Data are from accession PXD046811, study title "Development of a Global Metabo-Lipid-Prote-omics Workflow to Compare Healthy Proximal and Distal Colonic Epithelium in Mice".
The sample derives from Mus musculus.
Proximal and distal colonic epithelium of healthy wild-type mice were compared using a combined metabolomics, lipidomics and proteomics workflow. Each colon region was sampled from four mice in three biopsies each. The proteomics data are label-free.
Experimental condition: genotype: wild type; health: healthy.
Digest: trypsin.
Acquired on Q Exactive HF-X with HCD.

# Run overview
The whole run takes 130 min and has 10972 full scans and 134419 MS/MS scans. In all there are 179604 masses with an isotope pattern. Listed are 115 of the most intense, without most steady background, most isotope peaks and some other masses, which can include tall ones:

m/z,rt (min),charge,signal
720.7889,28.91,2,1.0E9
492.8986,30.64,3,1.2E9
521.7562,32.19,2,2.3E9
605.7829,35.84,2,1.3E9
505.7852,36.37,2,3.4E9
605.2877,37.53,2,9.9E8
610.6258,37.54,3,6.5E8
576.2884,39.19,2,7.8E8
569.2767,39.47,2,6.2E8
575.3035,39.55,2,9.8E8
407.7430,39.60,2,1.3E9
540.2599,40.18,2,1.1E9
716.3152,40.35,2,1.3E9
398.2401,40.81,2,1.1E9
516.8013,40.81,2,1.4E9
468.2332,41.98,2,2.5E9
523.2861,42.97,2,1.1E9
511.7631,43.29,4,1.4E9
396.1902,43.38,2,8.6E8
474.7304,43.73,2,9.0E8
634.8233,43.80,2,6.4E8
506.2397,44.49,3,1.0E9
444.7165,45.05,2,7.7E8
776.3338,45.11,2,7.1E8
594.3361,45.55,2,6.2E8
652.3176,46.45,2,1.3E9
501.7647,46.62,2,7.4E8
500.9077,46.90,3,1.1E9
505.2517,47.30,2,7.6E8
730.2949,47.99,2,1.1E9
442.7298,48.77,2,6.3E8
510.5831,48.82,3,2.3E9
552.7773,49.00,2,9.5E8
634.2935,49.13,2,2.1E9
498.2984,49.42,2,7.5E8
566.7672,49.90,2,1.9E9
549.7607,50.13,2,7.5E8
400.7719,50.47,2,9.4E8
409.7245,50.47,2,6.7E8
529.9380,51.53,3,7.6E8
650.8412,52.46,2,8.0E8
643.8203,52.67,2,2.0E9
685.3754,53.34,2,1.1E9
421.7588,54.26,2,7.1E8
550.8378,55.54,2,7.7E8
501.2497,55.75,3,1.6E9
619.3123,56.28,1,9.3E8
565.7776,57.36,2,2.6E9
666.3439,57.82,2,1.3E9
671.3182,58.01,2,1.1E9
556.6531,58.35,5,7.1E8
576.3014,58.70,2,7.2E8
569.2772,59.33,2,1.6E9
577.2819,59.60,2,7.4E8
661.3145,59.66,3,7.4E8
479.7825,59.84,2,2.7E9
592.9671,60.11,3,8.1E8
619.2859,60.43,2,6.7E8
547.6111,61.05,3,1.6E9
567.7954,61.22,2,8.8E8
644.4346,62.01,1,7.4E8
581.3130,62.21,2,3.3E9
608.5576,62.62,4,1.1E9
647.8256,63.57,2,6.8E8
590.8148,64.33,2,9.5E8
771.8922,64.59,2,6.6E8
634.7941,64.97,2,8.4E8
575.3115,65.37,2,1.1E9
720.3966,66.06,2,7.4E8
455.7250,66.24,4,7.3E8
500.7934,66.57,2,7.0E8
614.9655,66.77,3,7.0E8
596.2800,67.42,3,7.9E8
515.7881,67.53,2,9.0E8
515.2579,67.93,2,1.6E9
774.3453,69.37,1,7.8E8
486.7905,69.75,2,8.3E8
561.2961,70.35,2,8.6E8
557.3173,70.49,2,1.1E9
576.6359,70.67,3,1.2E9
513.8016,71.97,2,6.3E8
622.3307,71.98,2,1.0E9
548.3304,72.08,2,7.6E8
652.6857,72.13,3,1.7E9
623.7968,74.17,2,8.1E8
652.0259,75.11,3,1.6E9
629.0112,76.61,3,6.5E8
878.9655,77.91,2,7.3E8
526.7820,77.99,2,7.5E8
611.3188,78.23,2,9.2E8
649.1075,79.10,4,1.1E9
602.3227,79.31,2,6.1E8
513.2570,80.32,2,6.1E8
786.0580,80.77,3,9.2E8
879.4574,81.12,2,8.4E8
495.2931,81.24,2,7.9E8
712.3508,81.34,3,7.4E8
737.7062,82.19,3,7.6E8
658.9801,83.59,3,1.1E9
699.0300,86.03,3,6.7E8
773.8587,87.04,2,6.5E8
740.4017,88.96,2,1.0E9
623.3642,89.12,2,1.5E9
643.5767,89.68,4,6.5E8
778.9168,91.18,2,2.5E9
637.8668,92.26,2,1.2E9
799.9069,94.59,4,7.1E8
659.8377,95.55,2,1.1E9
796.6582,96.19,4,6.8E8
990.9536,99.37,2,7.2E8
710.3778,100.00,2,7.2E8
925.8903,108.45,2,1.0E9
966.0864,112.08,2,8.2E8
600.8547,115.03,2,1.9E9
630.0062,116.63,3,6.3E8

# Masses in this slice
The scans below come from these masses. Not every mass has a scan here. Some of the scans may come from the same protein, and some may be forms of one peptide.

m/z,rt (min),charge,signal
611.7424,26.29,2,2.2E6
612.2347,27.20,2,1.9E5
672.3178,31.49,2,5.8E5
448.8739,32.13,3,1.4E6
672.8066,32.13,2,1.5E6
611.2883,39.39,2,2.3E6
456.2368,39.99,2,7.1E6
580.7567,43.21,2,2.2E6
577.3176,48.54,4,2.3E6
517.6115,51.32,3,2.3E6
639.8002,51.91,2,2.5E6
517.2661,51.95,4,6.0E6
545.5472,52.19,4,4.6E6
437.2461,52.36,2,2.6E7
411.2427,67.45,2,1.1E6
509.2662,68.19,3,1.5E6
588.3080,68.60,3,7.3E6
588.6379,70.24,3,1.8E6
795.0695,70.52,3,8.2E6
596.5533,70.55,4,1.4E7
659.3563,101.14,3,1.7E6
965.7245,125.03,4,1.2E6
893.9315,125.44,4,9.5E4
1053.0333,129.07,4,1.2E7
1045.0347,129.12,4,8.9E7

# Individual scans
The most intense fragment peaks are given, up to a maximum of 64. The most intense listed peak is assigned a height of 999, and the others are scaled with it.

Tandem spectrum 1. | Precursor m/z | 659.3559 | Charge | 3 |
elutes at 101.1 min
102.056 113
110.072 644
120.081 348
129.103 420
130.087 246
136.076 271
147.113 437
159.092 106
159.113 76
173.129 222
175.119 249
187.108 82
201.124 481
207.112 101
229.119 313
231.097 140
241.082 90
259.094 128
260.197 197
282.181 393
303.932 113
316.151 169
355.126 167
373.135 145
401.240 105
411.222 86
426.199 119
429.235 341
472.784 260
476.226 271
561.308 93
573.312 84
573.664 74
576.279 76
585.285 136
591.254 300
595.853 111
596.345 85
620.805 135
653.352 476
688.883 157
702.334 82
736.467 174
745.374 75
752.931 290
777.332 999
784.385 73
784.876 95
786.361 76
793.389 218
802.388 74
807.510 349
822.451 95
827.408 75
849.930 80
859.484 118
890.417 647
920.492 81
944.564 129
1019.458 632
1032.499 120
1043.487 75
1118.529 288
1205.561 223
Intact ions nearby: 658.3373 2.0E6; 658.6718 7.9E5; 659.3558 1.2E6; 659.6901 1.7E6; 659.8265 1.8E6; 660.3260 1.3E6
Ion assignments:
147.113,y1 +K
260.197,y2 +L
736.467,y6
807.510,y7 +A
944.564,y8 +H
472.784,y8 2+
595.853,y10 2+ +VF
653.352,y11 2+ +D
688.883,y12 2+ +A
752.931,y13 2+ +K
859.484,y15 2+ +NV
259.094,b2 +EE
373.135,b3 +N
786.361,b7
1032.499,b9 +VF
585.285,b10 2+ +H
620.805,b11 2+ +A
702.334,b12 2+ +Y
802.388,b14 2+ +LS
129.103,y1-H2O
130.087,y1-NH3
241.082,b2-H2O
355.126,b3-H2O
576.279,b10-H2O 2+
793.389,b14-H2O 2+
849.930,b15-H2O 2+
102.056,a1
231.097,a2
110.072,H immonium
120.081,F immonium
136.076,Y immonium
Suggested sequence: EENVKADVFHAYLSLLK (confidence 0.99)
Likely also present: LSVEIWDWDR/2 at m/z 659.83, with y1 175.119, b2 201.124, b4 429.235, y3 476.226, y4 591.254, y5 777.332, y6 890.417, y7 1019.458, y8 1118.529, y9 1205.561

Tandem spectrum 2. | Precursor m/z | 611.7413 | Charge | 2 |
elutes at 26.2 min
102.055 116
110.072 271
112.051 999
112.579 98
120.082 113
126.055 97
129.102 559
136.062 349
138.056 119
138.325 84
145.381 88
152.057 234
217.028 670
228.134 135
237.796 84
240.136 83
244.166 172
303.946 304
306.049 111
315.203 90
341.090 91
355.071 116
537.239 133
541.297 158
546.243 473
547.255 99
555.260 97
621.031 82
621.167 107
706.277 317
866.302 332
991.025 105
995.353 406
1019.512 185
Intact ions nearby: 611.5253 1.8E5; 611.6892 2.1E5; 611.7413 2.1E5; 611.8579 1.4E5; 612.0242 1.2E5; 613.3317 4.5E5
Ion assignments:
546.243,y4
706.277,y5 +C[+57.0215]
866.302,y6 +C[+57.0215]
995.353,y7 +E
228.134,b3 +GAV
102.055,E immonium
Suggested sequence: GAVEC[+57.0215]C[+57.0215]PNC[+57.0215]R (confidence 0.90)

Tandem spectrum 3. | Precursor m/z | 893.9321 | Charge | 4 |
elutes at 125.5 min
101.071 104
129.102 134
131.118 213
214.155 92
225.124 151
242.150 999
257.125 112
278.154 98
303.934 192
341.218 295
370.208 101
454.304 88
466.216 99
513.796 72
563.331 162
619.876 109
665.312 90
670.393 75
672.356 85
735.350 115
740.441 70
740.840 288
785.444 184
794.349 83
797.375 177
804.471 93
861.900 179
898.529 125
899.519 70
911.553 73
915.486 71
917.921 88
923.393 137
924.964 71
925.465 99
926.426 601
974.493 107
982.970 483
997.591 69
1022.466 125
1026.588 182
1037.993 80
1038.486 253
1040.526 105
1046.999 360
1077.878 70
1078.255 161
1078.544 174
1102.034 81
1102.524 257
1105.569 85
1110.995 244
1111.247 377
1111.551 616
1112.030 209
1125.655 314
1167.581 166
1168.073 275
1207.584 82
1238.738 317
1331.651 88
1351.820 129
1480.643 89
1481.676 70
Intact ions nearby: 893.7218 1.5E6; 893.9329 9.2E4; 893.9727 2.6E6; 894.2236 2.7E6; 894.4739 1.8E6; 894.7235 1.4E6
Ion assignments:
915.486,y8
924.964,y16 2+
974.493,y17 2+ +V
101.071,Q immonium
925.465,y16 2+ iso1
Suggested sequence: RGEDLFM[+15.9949]C[+57.0215]MDIQLVEALC[+57.0215]GFQKPISTLDNR (confidence 0.35) or RGEDLFMC[+57.0215]M[+15.9949]DIQLVEALC[+57.0215]GFQKPISTLDNR (confidence 0.25) or other (confidence 0.40)
Too few site-determining ions to place the modification firmly.

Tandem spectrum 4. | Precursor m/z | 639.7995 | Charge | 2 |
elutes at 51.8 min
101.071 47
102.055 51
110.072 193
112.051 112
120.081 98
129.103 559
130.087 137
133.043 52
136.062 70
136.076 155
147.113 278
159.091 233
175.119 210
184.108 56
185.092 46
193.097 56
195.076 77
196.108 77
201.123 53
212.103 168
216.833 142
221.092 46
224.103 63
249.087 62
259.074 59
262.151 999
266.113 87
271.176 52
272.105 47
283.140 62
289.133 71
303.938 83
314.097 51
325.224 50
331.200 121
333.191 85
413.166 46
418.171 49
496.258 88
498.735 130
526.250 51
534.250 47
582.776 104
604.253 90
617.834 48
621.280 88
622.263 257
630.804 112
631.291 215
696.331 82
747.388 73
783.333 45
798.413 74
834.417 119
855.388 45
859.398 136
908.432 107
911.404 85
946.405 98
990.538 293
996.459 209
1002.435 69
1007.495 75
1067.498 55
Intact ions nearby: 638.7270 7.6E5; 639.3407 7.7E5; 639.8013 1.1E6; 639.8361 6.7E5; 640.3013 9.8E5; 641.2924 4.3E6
Ion assignments:
147.113,y1 +K
333.191,y2 +W
496.258,y3 +Y
696.331,y5 +AE
859.398,y6 +Y
996.459,y7 +H
498.735,y7 2+
1067.498,y8 +A
534.250,y8 2+
582.776,y9 2+ +P
212.103,b2 +NP
283.140,b3 +A
783.333,b7
946.405,b8 +Y
129.103,y1-H2O
130.087,y1-NH3
195.076,b2-NH3
266.113,b3-NH3
184.108,a2
630.804,parent-H2O 2+
631.291,parent-NH3 2+
102.055,E immonium
110.072,H immonium
136.076,Y immonium
159.091,W immonium
Suggested sequence: NPAHYAEYWK (confidence 0.99)

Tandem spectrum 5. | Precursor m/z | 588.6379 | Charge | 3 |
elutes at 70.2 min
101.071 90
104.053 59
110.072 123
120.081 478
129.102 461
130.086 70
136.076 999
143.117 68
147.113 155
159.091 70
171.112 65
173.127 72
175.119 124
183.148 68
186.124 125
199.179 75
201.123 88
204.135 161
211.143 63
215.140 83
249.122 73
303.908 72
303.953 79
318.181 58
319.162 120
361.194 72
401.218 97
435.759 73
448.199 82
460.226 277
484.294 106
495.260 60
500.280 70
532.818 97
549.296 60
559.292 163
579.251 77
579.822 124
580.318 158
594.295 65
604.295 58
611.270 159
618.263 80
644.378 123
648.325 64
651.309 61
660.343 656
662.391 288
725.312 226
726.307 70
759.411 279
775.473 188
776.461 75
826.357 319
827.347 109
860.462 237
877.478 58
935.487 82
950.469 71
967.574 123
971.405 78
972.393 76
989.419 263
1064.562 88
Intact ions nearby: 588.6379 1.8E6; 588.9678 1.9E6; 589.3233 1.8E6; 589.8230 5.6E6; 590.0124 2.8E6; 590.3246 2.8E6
Ion assignments:
147.113,y1 +K
204.135,y2 +G
319.162,y3 +N[+0.9840]
448.199,y4 +E
611.270,y5 +Y
725.312,y6 +N
826.357,y7 +T
989.419,y8 +Y
186.124,b2 +GK
662.391,b6
775.473,b7 +I
129.102,y1-H2O
130.086,y1-NH3
971.405,y8-H2O
972.393,y8-NH3
644.378,b6-H2O
136.076,Y immonium
Suggested sequence: GKYVTLIYTNYEN[+0.9840]GK (confidence 0.98)

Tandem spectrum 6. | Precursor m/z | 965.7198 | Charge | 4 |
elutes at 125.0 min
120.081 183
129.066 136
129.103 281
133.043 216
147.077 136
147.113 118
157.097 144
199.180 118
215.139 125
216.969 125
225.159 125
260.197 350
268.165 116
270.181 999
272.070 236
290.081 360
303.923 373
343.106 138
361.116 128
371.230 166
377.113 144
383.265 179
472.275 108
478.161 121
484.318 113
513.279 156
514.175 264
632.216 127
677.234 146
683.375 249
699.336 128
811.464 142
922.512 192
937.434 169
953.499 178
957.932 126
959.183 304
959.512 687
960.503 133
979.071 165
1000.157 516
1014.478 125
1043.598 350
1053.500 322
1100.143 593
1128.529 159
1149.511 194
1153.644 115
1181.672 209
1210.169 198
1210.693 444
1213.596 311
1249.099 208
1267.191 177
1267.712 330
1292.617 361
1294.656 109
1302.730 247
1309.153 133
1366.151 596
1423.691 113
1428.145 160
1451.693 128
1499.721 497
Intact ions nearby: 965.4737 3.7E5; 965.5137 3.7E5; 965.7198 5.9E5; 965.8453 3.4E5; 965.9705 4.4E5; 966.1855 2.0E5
Ion assignments:
147.113,y1 +K
957.932,y15 2+
1128.529,y18 2+ +DLL
1249.099,y21 2+ +AGL
1292.617,y22 2+ +S
1366.151,y23 2+ +F
1499.721,y26 2+ +PGI
1000.157,y26 3+
1053.500,y27 3+ +C[+57.0215]
157.097,b2 +GV
270.181,b3 +I
383.265,b4 +L
129.103,a2
268.165,internal PGI
377.113,internal SEC[+57.0215]
478.161,internal TSEC[+57.0215]
120.081,F immonium
133.043,C(cam) immonium
Suggested sequence: GVILTSEC[+57.0215]PGIFSAGLDLLEMYGRNPAHYAEYWK isolated at M+2 (confidence 0.90)

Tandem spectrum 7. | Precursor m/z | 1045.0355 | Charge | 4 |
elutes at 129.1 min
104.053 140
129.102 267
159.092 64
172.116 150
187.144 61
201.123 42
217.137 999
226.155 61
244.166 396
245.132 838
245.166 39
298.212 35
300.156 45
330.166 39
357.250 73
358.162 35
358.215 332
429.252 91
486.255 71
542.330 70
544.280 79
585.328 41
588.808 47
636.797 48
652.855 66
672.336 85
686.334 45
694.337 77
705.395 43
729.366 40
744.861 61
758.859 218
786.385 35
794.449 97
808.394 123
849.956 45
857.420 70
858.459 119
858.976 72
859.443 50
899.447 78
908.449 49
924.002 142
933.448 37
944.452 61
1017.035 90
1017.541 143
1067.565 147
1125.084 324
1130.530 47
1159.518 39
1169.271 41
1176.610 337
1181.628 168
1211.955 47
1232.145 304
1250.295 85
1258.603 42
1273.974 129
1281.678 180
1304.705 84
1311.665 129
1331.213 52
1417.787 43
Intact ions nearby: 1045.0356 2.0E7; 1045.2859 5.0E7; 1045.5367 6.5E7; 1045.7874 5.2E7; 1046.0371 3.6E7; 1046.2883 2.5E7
Ion assignments:
244.166,y2 +PK
357.250,y3 +L
542.330,y5 +GQ
705.395,y6 +Y
1176.610,y10
588.808,y10 2+
1304.705,y11 +K
652.855,y11 2+
1417.787,y12 +L
794.449,y14 2+ +GL
924.002,y16 2+ +MQ
1017.035,y17 2+ +W
1067.565,y18 2+ +T
1125.084,y19 2+ +D
1181.628,y20 2+ +I
1232.145,y21 2+ +T
1281.678,y22 2+ +V
1331.213,y23 2+ +V
1169.271,y30 3+
1211.955,y31 3+ +Q
1250.295,y32 3+ +D
1273.974,y33 3+ +A
1311.665,y34 3+ +L
245.132,b2 +ML
358.215,b3 +L
429.252,b4 +A
544.280,b5 +D
672.336,b6 +Q
729.366,b7 +G
857.420,b8 +Q
944.452,b9 +S
1130.530,b10 +W
694.337,b12 2+ +KE
758.859,b13 2+ +E
808.394,b14 2+ +V
908.449,b16 2+ +VT
129.102,y1-H2O
226.155,y2-H2O
899.447,b16-H2O 2+
217.137,a2
201.123,internal VT
298.212,internal LLA
300.156,internal LAD
330.166,internal TID
358.162,internal EEV
486.255,internal KEEV
104.053,M immonium
159.092,W immonium
1017.541,y17 2+ iso1
Suggested sequence: MLLADQGQSWKEEVVTIDTWMQGLLKPTC[+57.0215]LYGQLPK (confidence 0.99)

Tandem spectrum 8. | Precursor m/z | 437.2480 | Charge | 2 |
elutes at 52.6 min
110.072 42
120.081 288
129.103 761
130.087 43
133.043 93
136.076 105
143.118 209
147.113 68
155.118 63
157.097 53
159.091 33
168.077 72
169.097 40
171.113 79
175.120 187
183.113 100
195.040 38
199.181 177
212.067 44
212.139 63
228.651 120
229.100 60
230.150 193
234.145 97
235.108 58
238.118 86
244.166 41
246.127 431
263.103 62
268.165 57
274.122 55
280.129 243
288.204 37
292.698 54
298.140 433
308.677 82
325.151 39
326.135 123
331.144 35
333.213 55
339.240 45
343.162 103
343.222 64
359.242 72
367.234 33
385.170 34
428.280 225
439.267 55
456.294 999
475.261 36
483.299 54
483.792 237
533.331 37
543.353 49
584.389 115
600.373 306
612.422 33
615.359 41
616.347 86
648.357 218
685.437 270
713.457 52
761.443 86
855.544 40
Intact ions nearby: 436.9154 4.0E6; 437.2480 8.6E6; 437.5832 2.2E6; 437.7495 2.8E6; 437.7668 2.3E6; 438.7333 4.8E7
Ion assignments:
147.113,y1 +K
234.145,y2 +S
333.213,y3 +V
543.353,y5 +PL
600.373,y6 +G
713.457,y7 +L
274.122,b2 +C[+57.0215]L
331.144,b3 +G
129.103,y1-H2O
130.087,y1-NH3
133.043,a1
246.127,a2
Suggested sequence: C[+57.0215]LGPLVSK (confidence 0.99)

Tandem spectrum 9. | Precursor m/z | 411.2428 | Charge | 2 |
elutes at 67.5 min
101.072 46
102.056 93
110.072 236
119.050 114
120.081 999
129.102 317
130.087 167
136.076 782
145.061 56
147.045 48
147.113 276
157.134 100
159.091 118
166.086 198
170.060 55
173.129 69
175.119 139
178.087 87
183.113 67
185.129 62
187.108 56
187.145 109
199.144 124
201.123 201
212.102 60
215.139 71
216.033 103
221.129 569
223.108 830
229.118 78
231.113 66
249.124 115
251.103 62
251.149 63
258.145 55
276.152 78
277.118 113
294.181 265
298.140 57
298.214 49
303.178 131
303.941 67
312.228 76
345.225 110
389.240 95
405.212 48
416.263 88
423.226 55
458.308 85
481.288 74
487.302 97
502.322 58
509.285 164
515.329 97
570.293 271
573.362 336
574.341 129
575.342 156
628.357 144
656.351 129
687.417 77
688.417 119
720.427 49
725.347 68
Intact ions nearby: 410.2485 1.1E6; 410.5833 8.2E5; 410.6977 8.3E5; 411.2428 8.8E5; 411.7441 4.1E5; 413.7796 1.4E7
Ion assignments:
147.113,y1 +K
276.152,y2 +E
389.240,y3 +L
502.322,y4 +I
573.362,y5 +A
720.427,y6 +F
249.124,b2 +TF
129.102,y1-H2O
130.087,y1-NH3
258.145,y2-H2O
231.113,b2-H2O
221.129,a2
298.214,internal AIL
102.056,E immonium
120.081,F immonium
Suggested sequence: TFAILEK (confidence 0.99)

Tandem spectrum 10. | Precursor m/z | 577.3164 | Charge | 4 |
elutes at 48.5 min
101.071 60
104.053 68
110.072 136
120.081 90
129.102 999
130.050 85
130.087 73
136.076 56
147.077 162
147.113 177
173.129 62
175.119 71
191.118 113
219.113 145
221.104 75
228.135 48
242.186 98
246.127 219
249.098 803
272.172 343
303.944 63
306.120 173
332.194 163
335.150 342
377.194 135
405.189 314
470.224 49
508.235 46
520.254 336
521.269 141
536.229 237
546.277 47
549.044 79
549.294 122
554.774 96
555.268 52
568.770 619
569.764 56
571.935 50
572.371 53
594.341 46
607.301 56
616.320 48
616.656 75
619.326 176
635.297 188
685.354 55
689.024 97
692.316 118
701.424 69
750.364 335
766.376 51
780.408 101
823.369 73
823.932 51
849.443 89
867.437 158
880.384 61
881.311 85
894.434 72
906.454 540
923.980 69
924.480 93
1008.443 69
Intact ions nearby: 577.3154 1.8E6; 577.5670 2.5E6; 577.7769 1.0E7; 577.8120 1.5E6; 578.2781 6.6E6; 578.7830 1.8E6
Ion assignments:
147.077,y1 +Q
332.194,y3 +GK
549.294,y10 2+
780.408,y14 2+
867.437,y16 2+ +SS
923.980,y17 2+ +L
616.320,y17 3+
689.024,y19 3+ +AF
549.044,y20 4+ +K
242.186,b2 +IK
130.050,y1-NH3
101.071,Q immonium
110.072,H immonium
120.081,F immonium
616.656,y17 3+ iso1
924.480,y17 2+ iso1
Suggested sequence: IKAFLSSPEHVNRPINGNGKQ (confidence 0.90)

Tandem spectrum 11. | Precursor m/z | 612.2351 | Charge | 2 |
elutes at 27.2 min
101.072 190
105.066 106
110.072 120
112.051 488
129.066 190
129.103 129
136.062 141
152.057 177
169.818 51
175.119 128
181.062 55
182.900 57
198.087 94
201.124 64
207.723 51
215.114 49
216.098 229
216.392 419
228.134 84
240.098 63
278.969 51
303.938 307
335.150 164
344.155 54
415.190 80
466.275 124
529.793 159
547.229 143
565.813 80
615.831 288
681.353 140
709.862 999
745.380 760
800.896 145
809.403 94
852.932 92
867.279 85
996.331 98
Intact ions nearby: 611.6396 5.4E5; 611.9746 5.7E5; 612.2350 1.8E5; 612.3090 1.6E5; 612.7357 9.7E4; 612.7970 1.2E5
Against scan 2, this peptide measures about 0.99 Da heavier. The peaks in common include scan 2's b3. Shifted by that mass: that scan's y4 to 547.229, y7 to 996.331.
Ion assignments:
175.119,y1 +R
335.150,y2 +C[+57.0215]
547.229,y4 +PN[+0.9840]
996.331,y7 +EC[+57.0215]C[+57.0215]
129.066,b2 +GA
228.134,b3 +V
101.072,a2
Suggested sequence: GAVEC[+57.0215]C[+57.0215]PN[+0.9840]C[+57.0215]R (confidence 0.90)

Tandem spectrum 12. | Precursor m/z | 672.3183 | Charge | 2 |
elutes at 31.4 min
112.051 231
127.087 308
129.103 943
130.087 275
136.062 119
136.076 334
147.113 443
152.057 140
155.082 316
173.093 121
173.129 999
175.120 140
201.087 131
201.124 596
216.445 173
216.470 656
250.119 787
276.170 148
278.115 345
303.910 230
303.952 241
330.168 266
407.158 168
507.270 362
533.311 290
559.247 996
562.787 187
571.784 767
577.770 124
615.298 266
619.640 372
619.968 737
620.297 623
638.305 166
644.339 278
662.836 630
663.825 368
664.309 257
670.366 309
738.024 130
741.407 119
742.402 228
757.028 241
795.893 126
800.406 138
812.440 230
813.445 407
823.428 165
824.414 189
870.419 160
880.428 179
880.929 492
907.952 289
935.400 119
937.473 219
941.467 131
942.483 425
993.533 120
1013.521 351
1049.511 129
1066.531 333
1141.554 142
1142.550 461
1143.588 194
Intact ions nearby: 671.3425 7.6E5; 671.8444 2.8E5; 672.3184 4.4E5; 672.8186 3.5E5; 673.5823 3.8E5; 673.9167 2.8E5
Ion assignments:
147.113,y1 +K
638.305,y5
823.428,y7 +GK
937.473,y8 +N
1066.531,y9 +E
615.298,y10 2+ +Y
278.115,b2 +NY
407.158,b3 +E
935.400,b8
129.103,y1-H2O
130.087,y1-NH3
620.297,y5-H2O
250.119,a2
136.076,Y immonium
Suggested sequence: NYENGKNDYVK (confidence 0.99)

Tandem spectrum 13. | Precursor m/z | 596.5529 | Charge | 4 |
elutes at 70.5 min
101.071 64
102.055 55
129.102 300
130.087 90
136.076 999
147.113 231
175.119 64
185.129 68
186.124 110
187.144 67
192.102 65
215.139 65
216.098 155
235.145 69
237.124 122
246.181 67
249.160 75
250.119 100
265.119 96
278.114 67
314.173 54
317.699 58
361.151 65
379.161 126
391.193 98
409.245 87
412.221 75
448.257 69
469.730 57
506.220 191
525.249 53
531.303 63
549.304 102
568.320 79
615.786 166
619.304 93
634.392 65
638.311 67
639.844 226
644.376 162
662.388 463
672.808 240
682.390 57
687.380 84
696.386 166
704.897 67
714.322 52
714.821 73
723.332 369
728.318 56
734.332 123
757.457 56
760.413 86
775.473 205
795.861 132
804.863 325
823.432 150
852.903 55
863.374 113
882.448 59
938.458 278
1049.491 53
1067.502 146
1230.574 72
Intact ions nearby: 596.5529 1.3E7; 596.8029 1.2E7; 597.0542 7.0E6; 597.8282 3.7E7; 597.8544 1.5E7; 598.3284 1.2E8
Relative to scan 5, the neutral mass is about 619.29 Da heavier. Recurring here: scan 5's b2, b6, b7 and y1. Moved by the same mass: that scan's y2 to 823.432 (y7 here), y3 to 938.458 (y8 here), y4 to 1067.502 (y9 here), y5 to 1230.574 (y10 here).
Ion assignments:
147.113,y1 +K
246.181,y2 +V
409.245,y3 +Y
638.311,y5 +ND
823.432,y7 +GK
412.221,y7 2+
938.458,y8 +N[+0.9840]
469.730,y8 2+
1067.502,y9 +E
1230.574,y10 +Y
615.786,y10 2+
672.808,y11 2+ +N
723.332,y12 2+ +T
804.863,y13 2+ +Y
186.124,b2 +GK
448.257,b4 +YV
549.304,b5 +T
662.388,b6 +L
775.473,b7 +I
129.102,y1-H2O
130.087,y1-NH3
1049.491,y9-H2O
525.249,y9-H2O 2+
714.322,y12-H2O 2+
714.821,y12-NH3 2+
795.861,y13-H2O 2+
644.376,b6-H2O
757.457,b7-H2O
634.392,a6
187.144,internal TL-CO
215.139,internal TL
216.098,internal TN
237.124,internal YT-CO
250.119,internal NY-CO
265.119,internal YT
278.114,internal NY
361.151,internal YTN-H2O
379.161,internal YTN
102.055,E immonium
136.076,Y immonium
Suggested sequence: GKYVTLIYTNYEN[+0.9840]GKNDYVK (confidence 0.99)

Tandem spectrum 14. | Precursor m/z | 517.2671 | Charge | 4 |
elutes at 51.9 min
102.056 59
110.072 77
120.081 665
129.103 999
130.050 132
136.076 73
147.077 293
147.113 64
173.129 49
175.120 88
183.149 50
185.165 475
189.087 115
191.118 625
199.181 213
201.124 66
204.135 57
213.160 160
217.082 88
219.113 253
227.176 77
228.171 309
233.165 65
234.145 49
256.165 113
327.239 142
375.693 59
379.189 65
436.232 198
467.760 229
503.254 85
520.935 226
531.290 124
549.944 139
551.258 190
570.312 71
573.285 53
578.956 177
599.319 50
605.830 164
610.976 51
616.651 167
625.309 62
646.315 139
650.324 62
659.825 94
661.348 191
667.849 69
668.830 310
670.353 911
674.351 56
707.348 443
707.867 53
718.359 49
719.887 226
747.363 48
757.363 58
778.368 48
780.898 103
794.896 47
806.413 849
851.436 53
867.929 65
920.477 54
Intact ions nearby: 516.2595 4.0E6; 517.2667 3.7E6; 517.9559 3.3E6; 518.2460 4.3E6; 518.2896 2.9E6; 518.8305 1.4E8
Ion assignments:
147.077,y1 +Q
503.254,y5
599.319,y11 2+
667.849,y12 2+ +H
780.898,y14 2+ +PE
520.935,y14 3+
549.944,y15 3+ +S
616.651,y17 3+ +LS
219.113,b2 +AF
867.929,b16 2+
578.956,b16 3+
130.050,y1-NH3
659.825,b12-NH3 2+
191.118,a2
102.056,E immonium
110.072,H immonium
120.081,F immonium
Suggested sequence: AFLSSPEHVNRPIN[+0.9840]GNGKQ (confidence 0.65) or AFLSSPEHVN[+0.9840]RPINGNGKQ (confidence 0.20) or other (confidence 0.15)
Too few site-determining ions to place the modification firmly.

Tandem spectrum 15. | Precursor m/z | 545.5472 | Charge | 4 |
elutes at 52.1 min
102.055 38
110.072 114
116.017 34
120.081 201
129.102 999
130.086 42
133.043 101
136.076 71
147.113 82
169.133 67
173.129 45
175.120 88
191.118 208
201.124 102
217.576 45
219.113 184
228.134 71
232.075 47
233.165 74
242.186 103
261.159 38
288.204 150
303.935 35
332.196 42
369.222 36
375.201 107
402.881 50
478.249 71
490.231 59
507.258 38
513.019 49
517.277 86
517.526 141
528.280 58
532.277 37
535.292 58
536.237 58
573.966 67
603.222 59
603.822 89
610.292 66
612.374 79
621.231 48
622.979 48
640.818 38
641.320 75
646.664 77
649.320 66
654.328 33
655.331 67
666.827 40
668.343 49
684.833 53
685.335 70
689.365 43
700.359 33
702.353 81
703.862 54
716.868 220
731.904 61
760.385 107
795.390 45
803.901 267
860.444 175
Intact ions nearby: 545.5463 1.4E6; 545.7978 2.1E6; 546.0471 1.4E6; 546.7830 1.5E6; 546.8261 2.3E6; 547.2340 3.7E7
Relative to scan 10, the neutral mass is about 127.08 Da lighter. Shared peaks include scan 10's b2. Moved by the same mass, divided by the ion's charge: that scan's y14 2+ to 716.868 (y13 2+ here), y16 2+ to 803.901 (y15 2+ here), y17 2+ to 860.444 (y16 2+ here), y17 3+ to 573.966 (y16 3+ here), y19 3+ to 646.664 (y18 3+ here).
Ion assignments:
147.113,y1 +K
375.201,y4 +GNG
490.231,y5 +N[+0.9840]
700.359,y7 +PI
535.292,y10 2+ +VNR
603.822,y11 2+ +H
402.881,y11 3+
668.343,y12 2+ +E
716.868,y13 2+ +P
478.249,y13 3+
760.385,y14 2+ +S
507.258,y14 3+
803.901,y15 2+ +S
860.444,y16 2+ +L
573.966,y16 3+
646.664,y18 3+ +AF
689.365,y19 3+ +K
517.277,y19 4+
242.186,b2 +IK
129.102,y1-H2O
130.086,y1-NH3
795.390,y15-NH3 2+
332.196,internal AFL
102.055,E immonium
110.072,H immonium
120.081,F immonium
517.526,y19 4+ iso1
Suggested sequence: IKAFLSSPEHVNRPIN[+0.9840]GNGK (confidence 0.90)

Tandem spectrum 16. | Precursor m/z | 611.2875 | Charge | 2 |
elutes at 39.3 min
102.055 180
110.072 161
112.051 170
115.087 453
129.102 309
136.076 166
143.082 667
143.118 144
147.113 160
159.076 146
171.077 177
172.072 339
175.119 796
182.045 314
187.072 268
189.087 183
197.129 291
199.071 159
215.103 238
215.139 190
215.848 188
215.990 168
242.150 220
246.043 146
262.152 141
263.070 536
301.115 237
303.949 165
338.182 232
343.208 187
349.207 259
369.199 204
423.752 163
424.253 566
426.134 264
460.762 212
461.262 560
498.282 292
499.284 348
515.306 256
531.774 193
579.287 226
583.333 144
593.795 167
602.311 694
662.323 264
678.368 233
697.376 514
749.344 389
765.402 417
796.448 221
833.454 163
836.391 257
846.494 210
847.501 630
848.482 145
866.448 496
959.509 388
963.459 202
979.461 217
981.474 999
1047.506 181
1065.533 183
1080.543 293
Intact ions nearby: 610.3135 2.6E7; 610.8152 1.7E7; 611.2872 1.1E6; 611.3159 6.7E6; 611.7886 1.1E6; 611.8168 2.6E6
Ion assignments:
175.119,y1 +R
369.199,y3 +GH
583.333,y5 +TI
697.376,y6 +N
796.448,y7 +V
959.509,y8 +Y
263.070,b2 +DM[+15.9949]
426.134,b3 +Y
199.071,b2-CH4SO
579.287,parent-CH4SO 2+
110.072,H immonium
136.076,Y immonium
Suggested sequence: DM[+15.9949]YVNTIGHR (confidence 0.99)

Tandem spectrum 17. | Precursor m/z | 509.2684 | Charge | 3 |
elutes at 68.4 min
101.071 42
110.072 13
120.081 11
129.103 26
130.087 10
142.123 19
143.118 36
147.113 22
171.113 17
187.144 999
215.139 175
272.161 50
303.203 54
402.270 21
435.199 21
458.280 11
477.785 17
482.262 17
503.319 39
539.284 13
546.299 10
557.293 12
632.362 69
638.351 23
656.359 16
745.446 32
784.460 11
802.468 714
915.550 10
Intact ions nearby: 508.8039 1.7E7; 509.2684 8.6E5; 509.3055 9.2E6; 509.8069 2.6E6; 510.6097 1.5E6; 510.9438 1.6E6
Ion assignments:
147.113,y1 +K
546.299,y9 2+
435.199,b3 +RYD
129.103,y1-H2O
130.087,y1-NH3
120.081,F immonium
Suggested sequence: RYDPSKEWFLGK (confidence 0.60) or other (confidence 0.40)
Likely also present: TIGLETVGVK/2 at m/z 508.80, with b2 215.139, b3 272.161, y3 303.203, y4 402.270, y5 503.319, y6 632.362, y7 745.446, y8 802.468, y9 915.550

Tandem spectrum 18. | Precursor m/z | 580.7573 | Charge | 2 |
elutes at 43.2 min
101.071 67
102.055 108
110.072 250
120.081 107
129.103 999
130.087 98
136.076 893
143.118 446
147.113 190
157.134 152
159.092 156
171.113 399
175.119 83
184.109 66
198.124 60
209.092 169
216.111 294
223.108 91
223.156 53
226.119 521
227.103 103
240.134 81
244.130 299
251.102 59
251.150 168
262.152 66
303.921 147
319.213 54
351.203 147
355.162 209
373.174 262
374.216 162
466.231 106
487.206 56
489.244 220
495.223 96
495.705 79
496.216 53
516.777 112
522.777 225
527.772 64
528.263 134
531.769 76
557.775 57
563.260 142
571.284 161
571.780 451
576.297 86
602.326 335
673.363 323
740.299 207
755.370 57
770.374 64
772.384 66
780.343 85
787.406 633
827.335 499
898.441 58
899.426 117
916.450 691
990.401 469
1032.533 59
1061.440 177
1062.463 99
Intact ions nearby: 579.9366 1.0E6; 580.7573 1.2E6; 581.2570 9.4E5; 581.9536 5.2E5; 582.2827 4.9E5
Ion assignments:
147.113,y1 +K
351.203,y3 +GF
466.231,y4 +N[+0.9840]
740.299,y6 +C[+57.0215]N
827.335,y7 +S
990.401,y8 +Y
495.705,y8 2+
1061.440,y9 +A
171.113,b2 +VA
129.103,y1-H2O
130.087,y1-NH3
143.118,a2
120.081,F immonium
136.076,Y immonium
Suggested sequence: VAYSC[+57.0215]NN[+0.9840]GFK (confidence 0.98)

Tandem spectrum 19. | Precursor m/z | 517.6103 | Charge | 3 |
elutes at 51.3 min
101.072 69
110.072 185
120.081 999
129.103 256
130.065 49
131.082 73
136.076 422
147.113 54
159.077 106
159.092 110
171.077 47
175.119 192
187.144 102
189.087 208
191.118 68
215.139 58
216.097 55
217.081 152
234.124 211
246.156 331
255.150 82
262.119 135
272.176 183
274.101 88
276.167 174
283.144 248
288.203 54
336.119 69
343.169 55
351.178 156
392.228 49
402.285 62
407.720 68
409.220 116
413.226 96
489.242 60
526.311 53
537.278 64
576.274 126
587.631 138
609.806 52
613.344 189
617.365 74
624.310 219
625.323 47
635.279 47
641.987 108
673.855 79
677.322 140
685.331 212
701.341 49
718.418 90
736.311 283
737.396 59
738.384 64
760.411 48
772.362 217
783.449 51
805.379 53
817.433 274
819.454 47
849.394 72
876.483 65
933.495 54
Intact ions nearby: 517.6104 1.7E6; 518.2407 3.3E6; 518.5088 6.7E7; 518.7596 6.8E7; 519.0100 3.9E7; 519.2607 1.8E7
Ion assignments:
175.119,y1 +R
409.220,y3 +SF
537.278,y5 +GA
624.310,y6 +S
737.396,y7 +L
351.178,b6 2+
407.720,b7 2+ +L
216.097,internal SGA
101.072,Q immonium
110.072,H immonium
120.081,F immonium
Suggested sequence: IHNHAQLLSGASFR (confidence 0.90)

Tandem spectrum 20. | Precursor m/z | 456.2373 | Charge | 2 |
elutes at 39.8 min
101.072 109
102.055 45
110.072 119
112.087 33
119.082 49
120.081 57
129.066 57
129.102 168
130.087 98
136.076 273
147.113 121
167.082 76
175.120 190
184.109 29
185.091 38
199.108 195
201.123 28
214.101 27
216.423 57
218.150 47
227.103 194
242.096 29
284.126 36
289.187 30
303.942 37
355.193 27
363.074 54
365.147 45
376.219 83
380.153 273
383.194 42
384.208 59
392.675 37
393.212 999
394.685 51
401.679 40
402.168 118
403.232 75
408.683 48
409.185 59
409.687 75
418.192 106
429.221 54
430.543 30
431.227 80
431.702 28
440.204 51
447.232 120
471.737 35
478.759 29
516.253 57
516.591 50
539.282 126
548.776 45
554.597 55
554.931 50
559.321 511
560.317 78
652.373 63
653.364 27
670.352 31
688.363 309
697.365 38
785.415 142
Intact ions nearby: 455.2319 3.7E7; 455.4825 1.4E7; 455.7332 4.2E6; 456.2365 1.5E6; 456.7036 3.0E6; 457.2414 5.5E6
Ion assignments:
147.113,y1 +K
218.150,y2 +A
289.187,y3 +A
376.219,y4 +S
539.282,y5 +Y
652.373,y6 +I
129.102,y1-H2O
130.087,y1-NH3
201.123,y2-NH3
242.096,b2-H2O
101.072,a1
447.232,parent-H2O 2+
136.076,Y immonium
Suggested sequence: QMIYSAAK (confidence 0.99)

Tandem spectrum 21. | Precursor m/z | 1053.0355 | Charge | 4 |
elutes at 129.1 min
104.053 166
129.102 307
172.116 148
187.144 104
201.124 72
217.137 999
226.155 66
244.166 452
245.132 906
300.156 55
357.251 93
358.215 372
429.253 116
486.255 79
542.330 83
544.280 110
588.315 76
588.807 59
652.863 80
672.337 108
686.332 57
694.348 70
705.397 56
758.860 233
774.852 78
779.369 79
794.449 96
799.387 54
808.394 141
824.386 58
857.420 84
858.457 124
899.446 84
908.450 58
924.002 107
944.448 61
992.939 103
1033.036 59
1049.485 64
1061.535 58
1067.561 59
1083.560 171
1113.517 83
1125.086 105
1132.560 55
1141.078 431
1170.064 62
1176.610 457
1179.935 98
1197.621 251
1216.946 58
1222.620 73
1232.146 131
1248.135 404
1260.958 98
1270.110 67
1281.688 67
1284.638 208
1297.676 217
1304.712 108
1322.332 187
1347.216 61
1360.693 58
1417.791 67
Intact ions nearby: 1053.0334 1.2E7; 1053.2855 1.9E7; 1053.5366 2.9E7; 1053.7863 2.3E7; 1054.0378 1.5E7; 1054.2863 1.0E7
Compared with scan 7, this peptide measures about 32.00 Da heavier. Recurring here: scan 7's y5, y6, y10, y10 2+, y11, y11 2+, y12 and y14 2+. Moved by the same mass, divided by the ion's charge: that scan's y17 2+ to 1033.036, y18 2+ to 1083.560, y19 2+ to 1141.078, y20 2+ to 1197.621, y21 2+ to 1248.135.
Ion assignments:
244.166,y2 +PK
357.251,y3 +L
542.330,y5 +GQ
705.397,y6 +Y
1176.610,y10
588.807,y10 2+
1304.712,y11 +K
652.863,y11 2+
1417.791,y12 +L
794.449,y14 2+ +GL
1033.036,y17 2+ +W[+15.9949]M[+15.9949]Q
1083.560,y18 2+ +T
1141.078,y19 2+ +D
1197.621,y20 2+ +I
1248.135,y21 2+ +T
1297.676,y22 2+ +V
1347.216,y23 2+ +V
1179.935,y30 3+
1222.620,y31 3+ +Q
1260.958,y32 3+ +D
1284.638,y33 3+ +A
1322.332,y34 3+ +L
245.132,b2 +ML
358.215,b3 +L
429.253,b4 +A
544.280,b5 +D
672.337,b6 +Q
857.420,b8 +GQ
944.448,b9 +S
758.860,b13 2+
808.394,b14 2+ +V
908.450,b16 2+ +VT
129.102,y1-H2O
226.155,y2-H2O
1061.535,y9-H2O
1132.560,y19-NH3 2+
1113.517,b10-NH3
799.387,b14-H2O 2+
899.446,b16-H2O 2+
217.137,a2
201.124,internal VT
300.156,internal LAD
486.255,internal KEEV
104.053,M immonium
Suggested sequence: MLLADQGQSWKEEVVTIDTW[+15.9949]M[+15.9949]QGLLKPTC[+57.0215]LYGQLPK (confidence 0.99)

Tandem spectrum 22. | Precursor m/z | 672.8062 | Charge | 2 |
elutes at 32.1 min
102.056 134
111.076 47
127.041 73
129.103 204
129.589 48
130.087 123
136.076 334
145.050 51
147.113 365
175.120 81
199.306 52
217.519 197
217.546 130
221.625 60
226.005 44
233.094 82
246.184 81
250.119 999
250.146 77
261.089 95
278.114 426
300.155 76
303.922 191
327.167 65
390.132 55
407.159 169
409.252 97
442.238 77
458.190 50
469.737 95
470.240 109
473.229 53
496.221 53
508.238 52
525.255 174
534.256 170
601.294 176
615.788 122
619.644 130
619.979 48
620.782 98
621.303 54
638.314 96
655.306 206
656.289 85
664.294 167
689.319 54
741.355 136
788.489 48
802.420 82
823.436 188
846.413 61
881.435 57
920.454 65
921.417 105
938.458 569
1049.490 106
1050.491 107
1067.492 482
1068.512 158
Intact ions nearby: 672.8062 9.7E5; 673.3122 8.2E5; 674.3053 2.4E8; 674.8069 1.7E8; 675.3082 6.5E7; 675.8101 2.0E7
Compared with scan 12, the neutral mass is about 0.98 Da heavier. Shared peaks include that scan's b2, b3, y1, y5 and y7. Moved by the same mass, divided by the ion's charge: that scan's y8 to 938.458, y9 to 1067.492, y10 2+ to 615.788.
Ion assignments:
147.113,y1 +K
246.184,y2 +V
409.252,y3 +Y
638.314,y5 +ND
823.436,y7 +GK
938.458,y8 +N[+0.9840]
469.737,y8 2+
1067.492,y9 +E
534.256,y9 2+
615.788,y10 2+ +Y
278.114,b2 +NY
407.159,b3 +E
129.103,y1-H2O
130.087,y1-NH3
920.454,y8-H2O
921.417,y8-NH3
1049.490,y9-H2O
1050.491,y9-NH3
525.255,y9-H2O 2+
261.089,b2-NH3
390.132,b3-NH3
250.119,a2
664.294,parent-NH3 2+
102.056,E immonium
136.076,Y immonium
470.240,y8 2+ iso1
Suggested sequence: NYEN[+0.9840]GKNDYVK (confidence 0.99)

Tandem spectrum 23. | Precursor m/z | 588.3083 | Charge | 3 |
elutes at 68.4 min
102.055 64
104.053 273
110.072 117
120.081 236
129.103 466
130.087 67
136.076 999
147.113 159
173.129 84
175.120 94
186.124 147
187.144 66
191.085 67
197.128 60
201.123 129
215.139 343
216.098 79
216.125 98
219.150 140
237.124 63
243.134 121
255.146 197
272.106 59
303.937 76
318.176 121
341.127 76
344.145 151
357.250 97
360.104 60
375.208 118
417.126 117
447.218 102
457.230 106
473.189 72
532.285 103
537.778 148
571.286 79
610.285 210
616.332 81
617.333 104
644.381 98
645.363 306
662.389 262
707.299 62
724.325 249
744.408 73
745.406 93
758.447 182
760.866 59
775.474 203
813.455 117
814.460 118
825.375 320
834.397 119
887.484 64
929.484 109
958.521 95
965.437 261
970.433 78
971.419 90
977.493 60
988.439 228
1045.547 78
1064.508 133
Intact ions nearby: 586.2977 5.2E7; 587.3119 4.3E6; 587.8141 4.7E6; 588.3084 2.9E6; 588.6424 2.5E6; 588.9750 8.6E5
Against scan 5, the neutral mass is about 0.99 Da lighter. Shared peaks include scan 5's b2, b6, b7 and y1. Moved by the same mass: that scan's y3 to 318.176, y4 to 447.218, y5 to 610.285, y6 to 724.325, y7 to 825.375.
Ion assignments:
147.113,y1 +K
318.176,y3 +NG
447.218,y4 +E
610.285,y5 +Y
724.325,y6 +N
825.375,y7 +T
988.439,y8 +Y
186.124,b2 +GK
662.389,b6
775.474,b7 +I
129.103,y1-H2O
130.087,y1-NH3
707.299,y6-NH3
970.433,y8-H2O
971.419,y8-NH3
644.381,b6-H2O
645.363,b6-NH3
758.447,b7-NH3
173.129,internal VT-CO
187.144,internal TL-CO
197.128,internal TL-H2O
201.123,internal VT
215.139,internal TL
216.098,internal TN
102.055,E immonium
136.076,Y immonium
Suggested sequence: GKYVTLIYTNYENGK (confidence 0.99)

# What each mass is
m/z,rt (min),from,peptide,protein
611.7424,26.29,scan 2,GAVEC[+57.0215]C[+57.0215]PNC[+57.0215]R,Dnaja1
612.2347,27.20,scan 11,GAVEC[+57.0215]C[+57.0215]PN[+0.9840]C[+57.0215]R,Dnaja1
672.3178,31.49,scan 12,NYENGKNDYVK,Gstp1 (or a close relative)
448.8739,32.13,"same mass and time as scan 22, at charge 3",NYEN[+0.9840]GKNDYVK,Gstp1 (or a close relative)
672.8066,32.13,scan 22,NYEN[+0.9840]GKNDYVK,Gstp1 (or a close relative)
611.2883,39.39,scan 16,DM[+15.9949]YVNTIGHR,Eci1
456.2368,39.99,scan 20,QMIYSAAK,Prrc1
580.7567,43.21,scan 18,VAYSC[+57.0215]NN[+0.9840]GFK,Cd55 (or a close relative)
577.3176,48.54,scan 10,IKAFLSSPEHVNRPINGNGKQ,Gstp1 (or a close relative)
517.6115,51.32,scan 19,IHNHAQLLSGASFR,Adamdec1
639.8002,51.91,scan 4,NPAHYAEYWK,Eci1
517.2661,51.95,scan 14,AFLSSPEHVNRPIN[+0.9840]GNGKQ (site uncertain),Gstp1 (or a close relative)
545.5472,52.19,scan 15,IKAFLSSPEHVNRPIN[+0.9840]GNGK,Gstp1 (or a close relative)
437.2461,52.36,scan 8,C[+57.0215]LGPLVSK,Cand1
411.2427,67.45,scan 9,TFAILEK,B3glct
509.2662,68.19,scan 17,RYDPSKEWFLGK (uncertain),"B3glct, if the peptide is right"
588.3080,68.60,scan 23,GKYVTLIYTNYENGK,Gstp1
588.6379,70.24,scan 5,GKYVTLIYTNYEN[+0.9840]GK,Gstp1
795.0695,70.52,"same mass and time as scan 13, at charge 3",GKYVTLIYTNYEN[+0.9840]GKNDYVK,Gstp1
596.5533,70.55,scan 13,GKYVTLIYTNYEN[+0.9840]GKNDYVK,Gstp1
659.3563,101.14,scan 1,EENVKADVFHAYLSLLK,Cand1
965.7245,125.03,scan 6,GVILTSEC[+57.0215]PGIFSAGLDLLEMYGRNPAHYAEYWK isolated at M+2,Eci1
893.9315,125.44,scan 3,RGEDLFM[+15.9949]C[+57.0215]MDIQLVEALC[+57.0215]GFQKPISTLDNR (only a guess),"Dnaja1, if the peptide is right"
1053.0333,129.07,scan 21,MLLADQGQSWKEEVVTIDTW[+15.9949]M[+15.9949]QGLLKPTC[+57.0215]LYGQLPK,Gstp1 (or a close relative)
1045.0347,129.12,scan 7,MLLADQGQSWKEEVVTIDTWMQGLLKPTC[+57.0215]LYGQLPK,Gstp1 (or a close relative)

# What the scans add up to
- Scans 1 and 8: 2 peptides of Cullin-associated NEDD8-dissociated protein 1 (Cand1, Q6ZQ38). These scans cover residues 71-78 and 387-403 of its 1230 residues.
- Scans 4, 6 and 16: 3 peptides of Enoyl-CoA delta isomerase 1, mitochondrial (Eci1, P42125). These scans cover residues 80-113 and 178-187 of its 289 residues.
- Scans 5, 7, 10, 12, 13, 14, 15, 21, 22 and 23: 7 peptides of Glutathione S-transferase P 1 (Gstp1, P19157). These scans cover residues 20-55, 102-121 and 190-210 of its 210 residues. 5 of the peptides could also come from a close relative.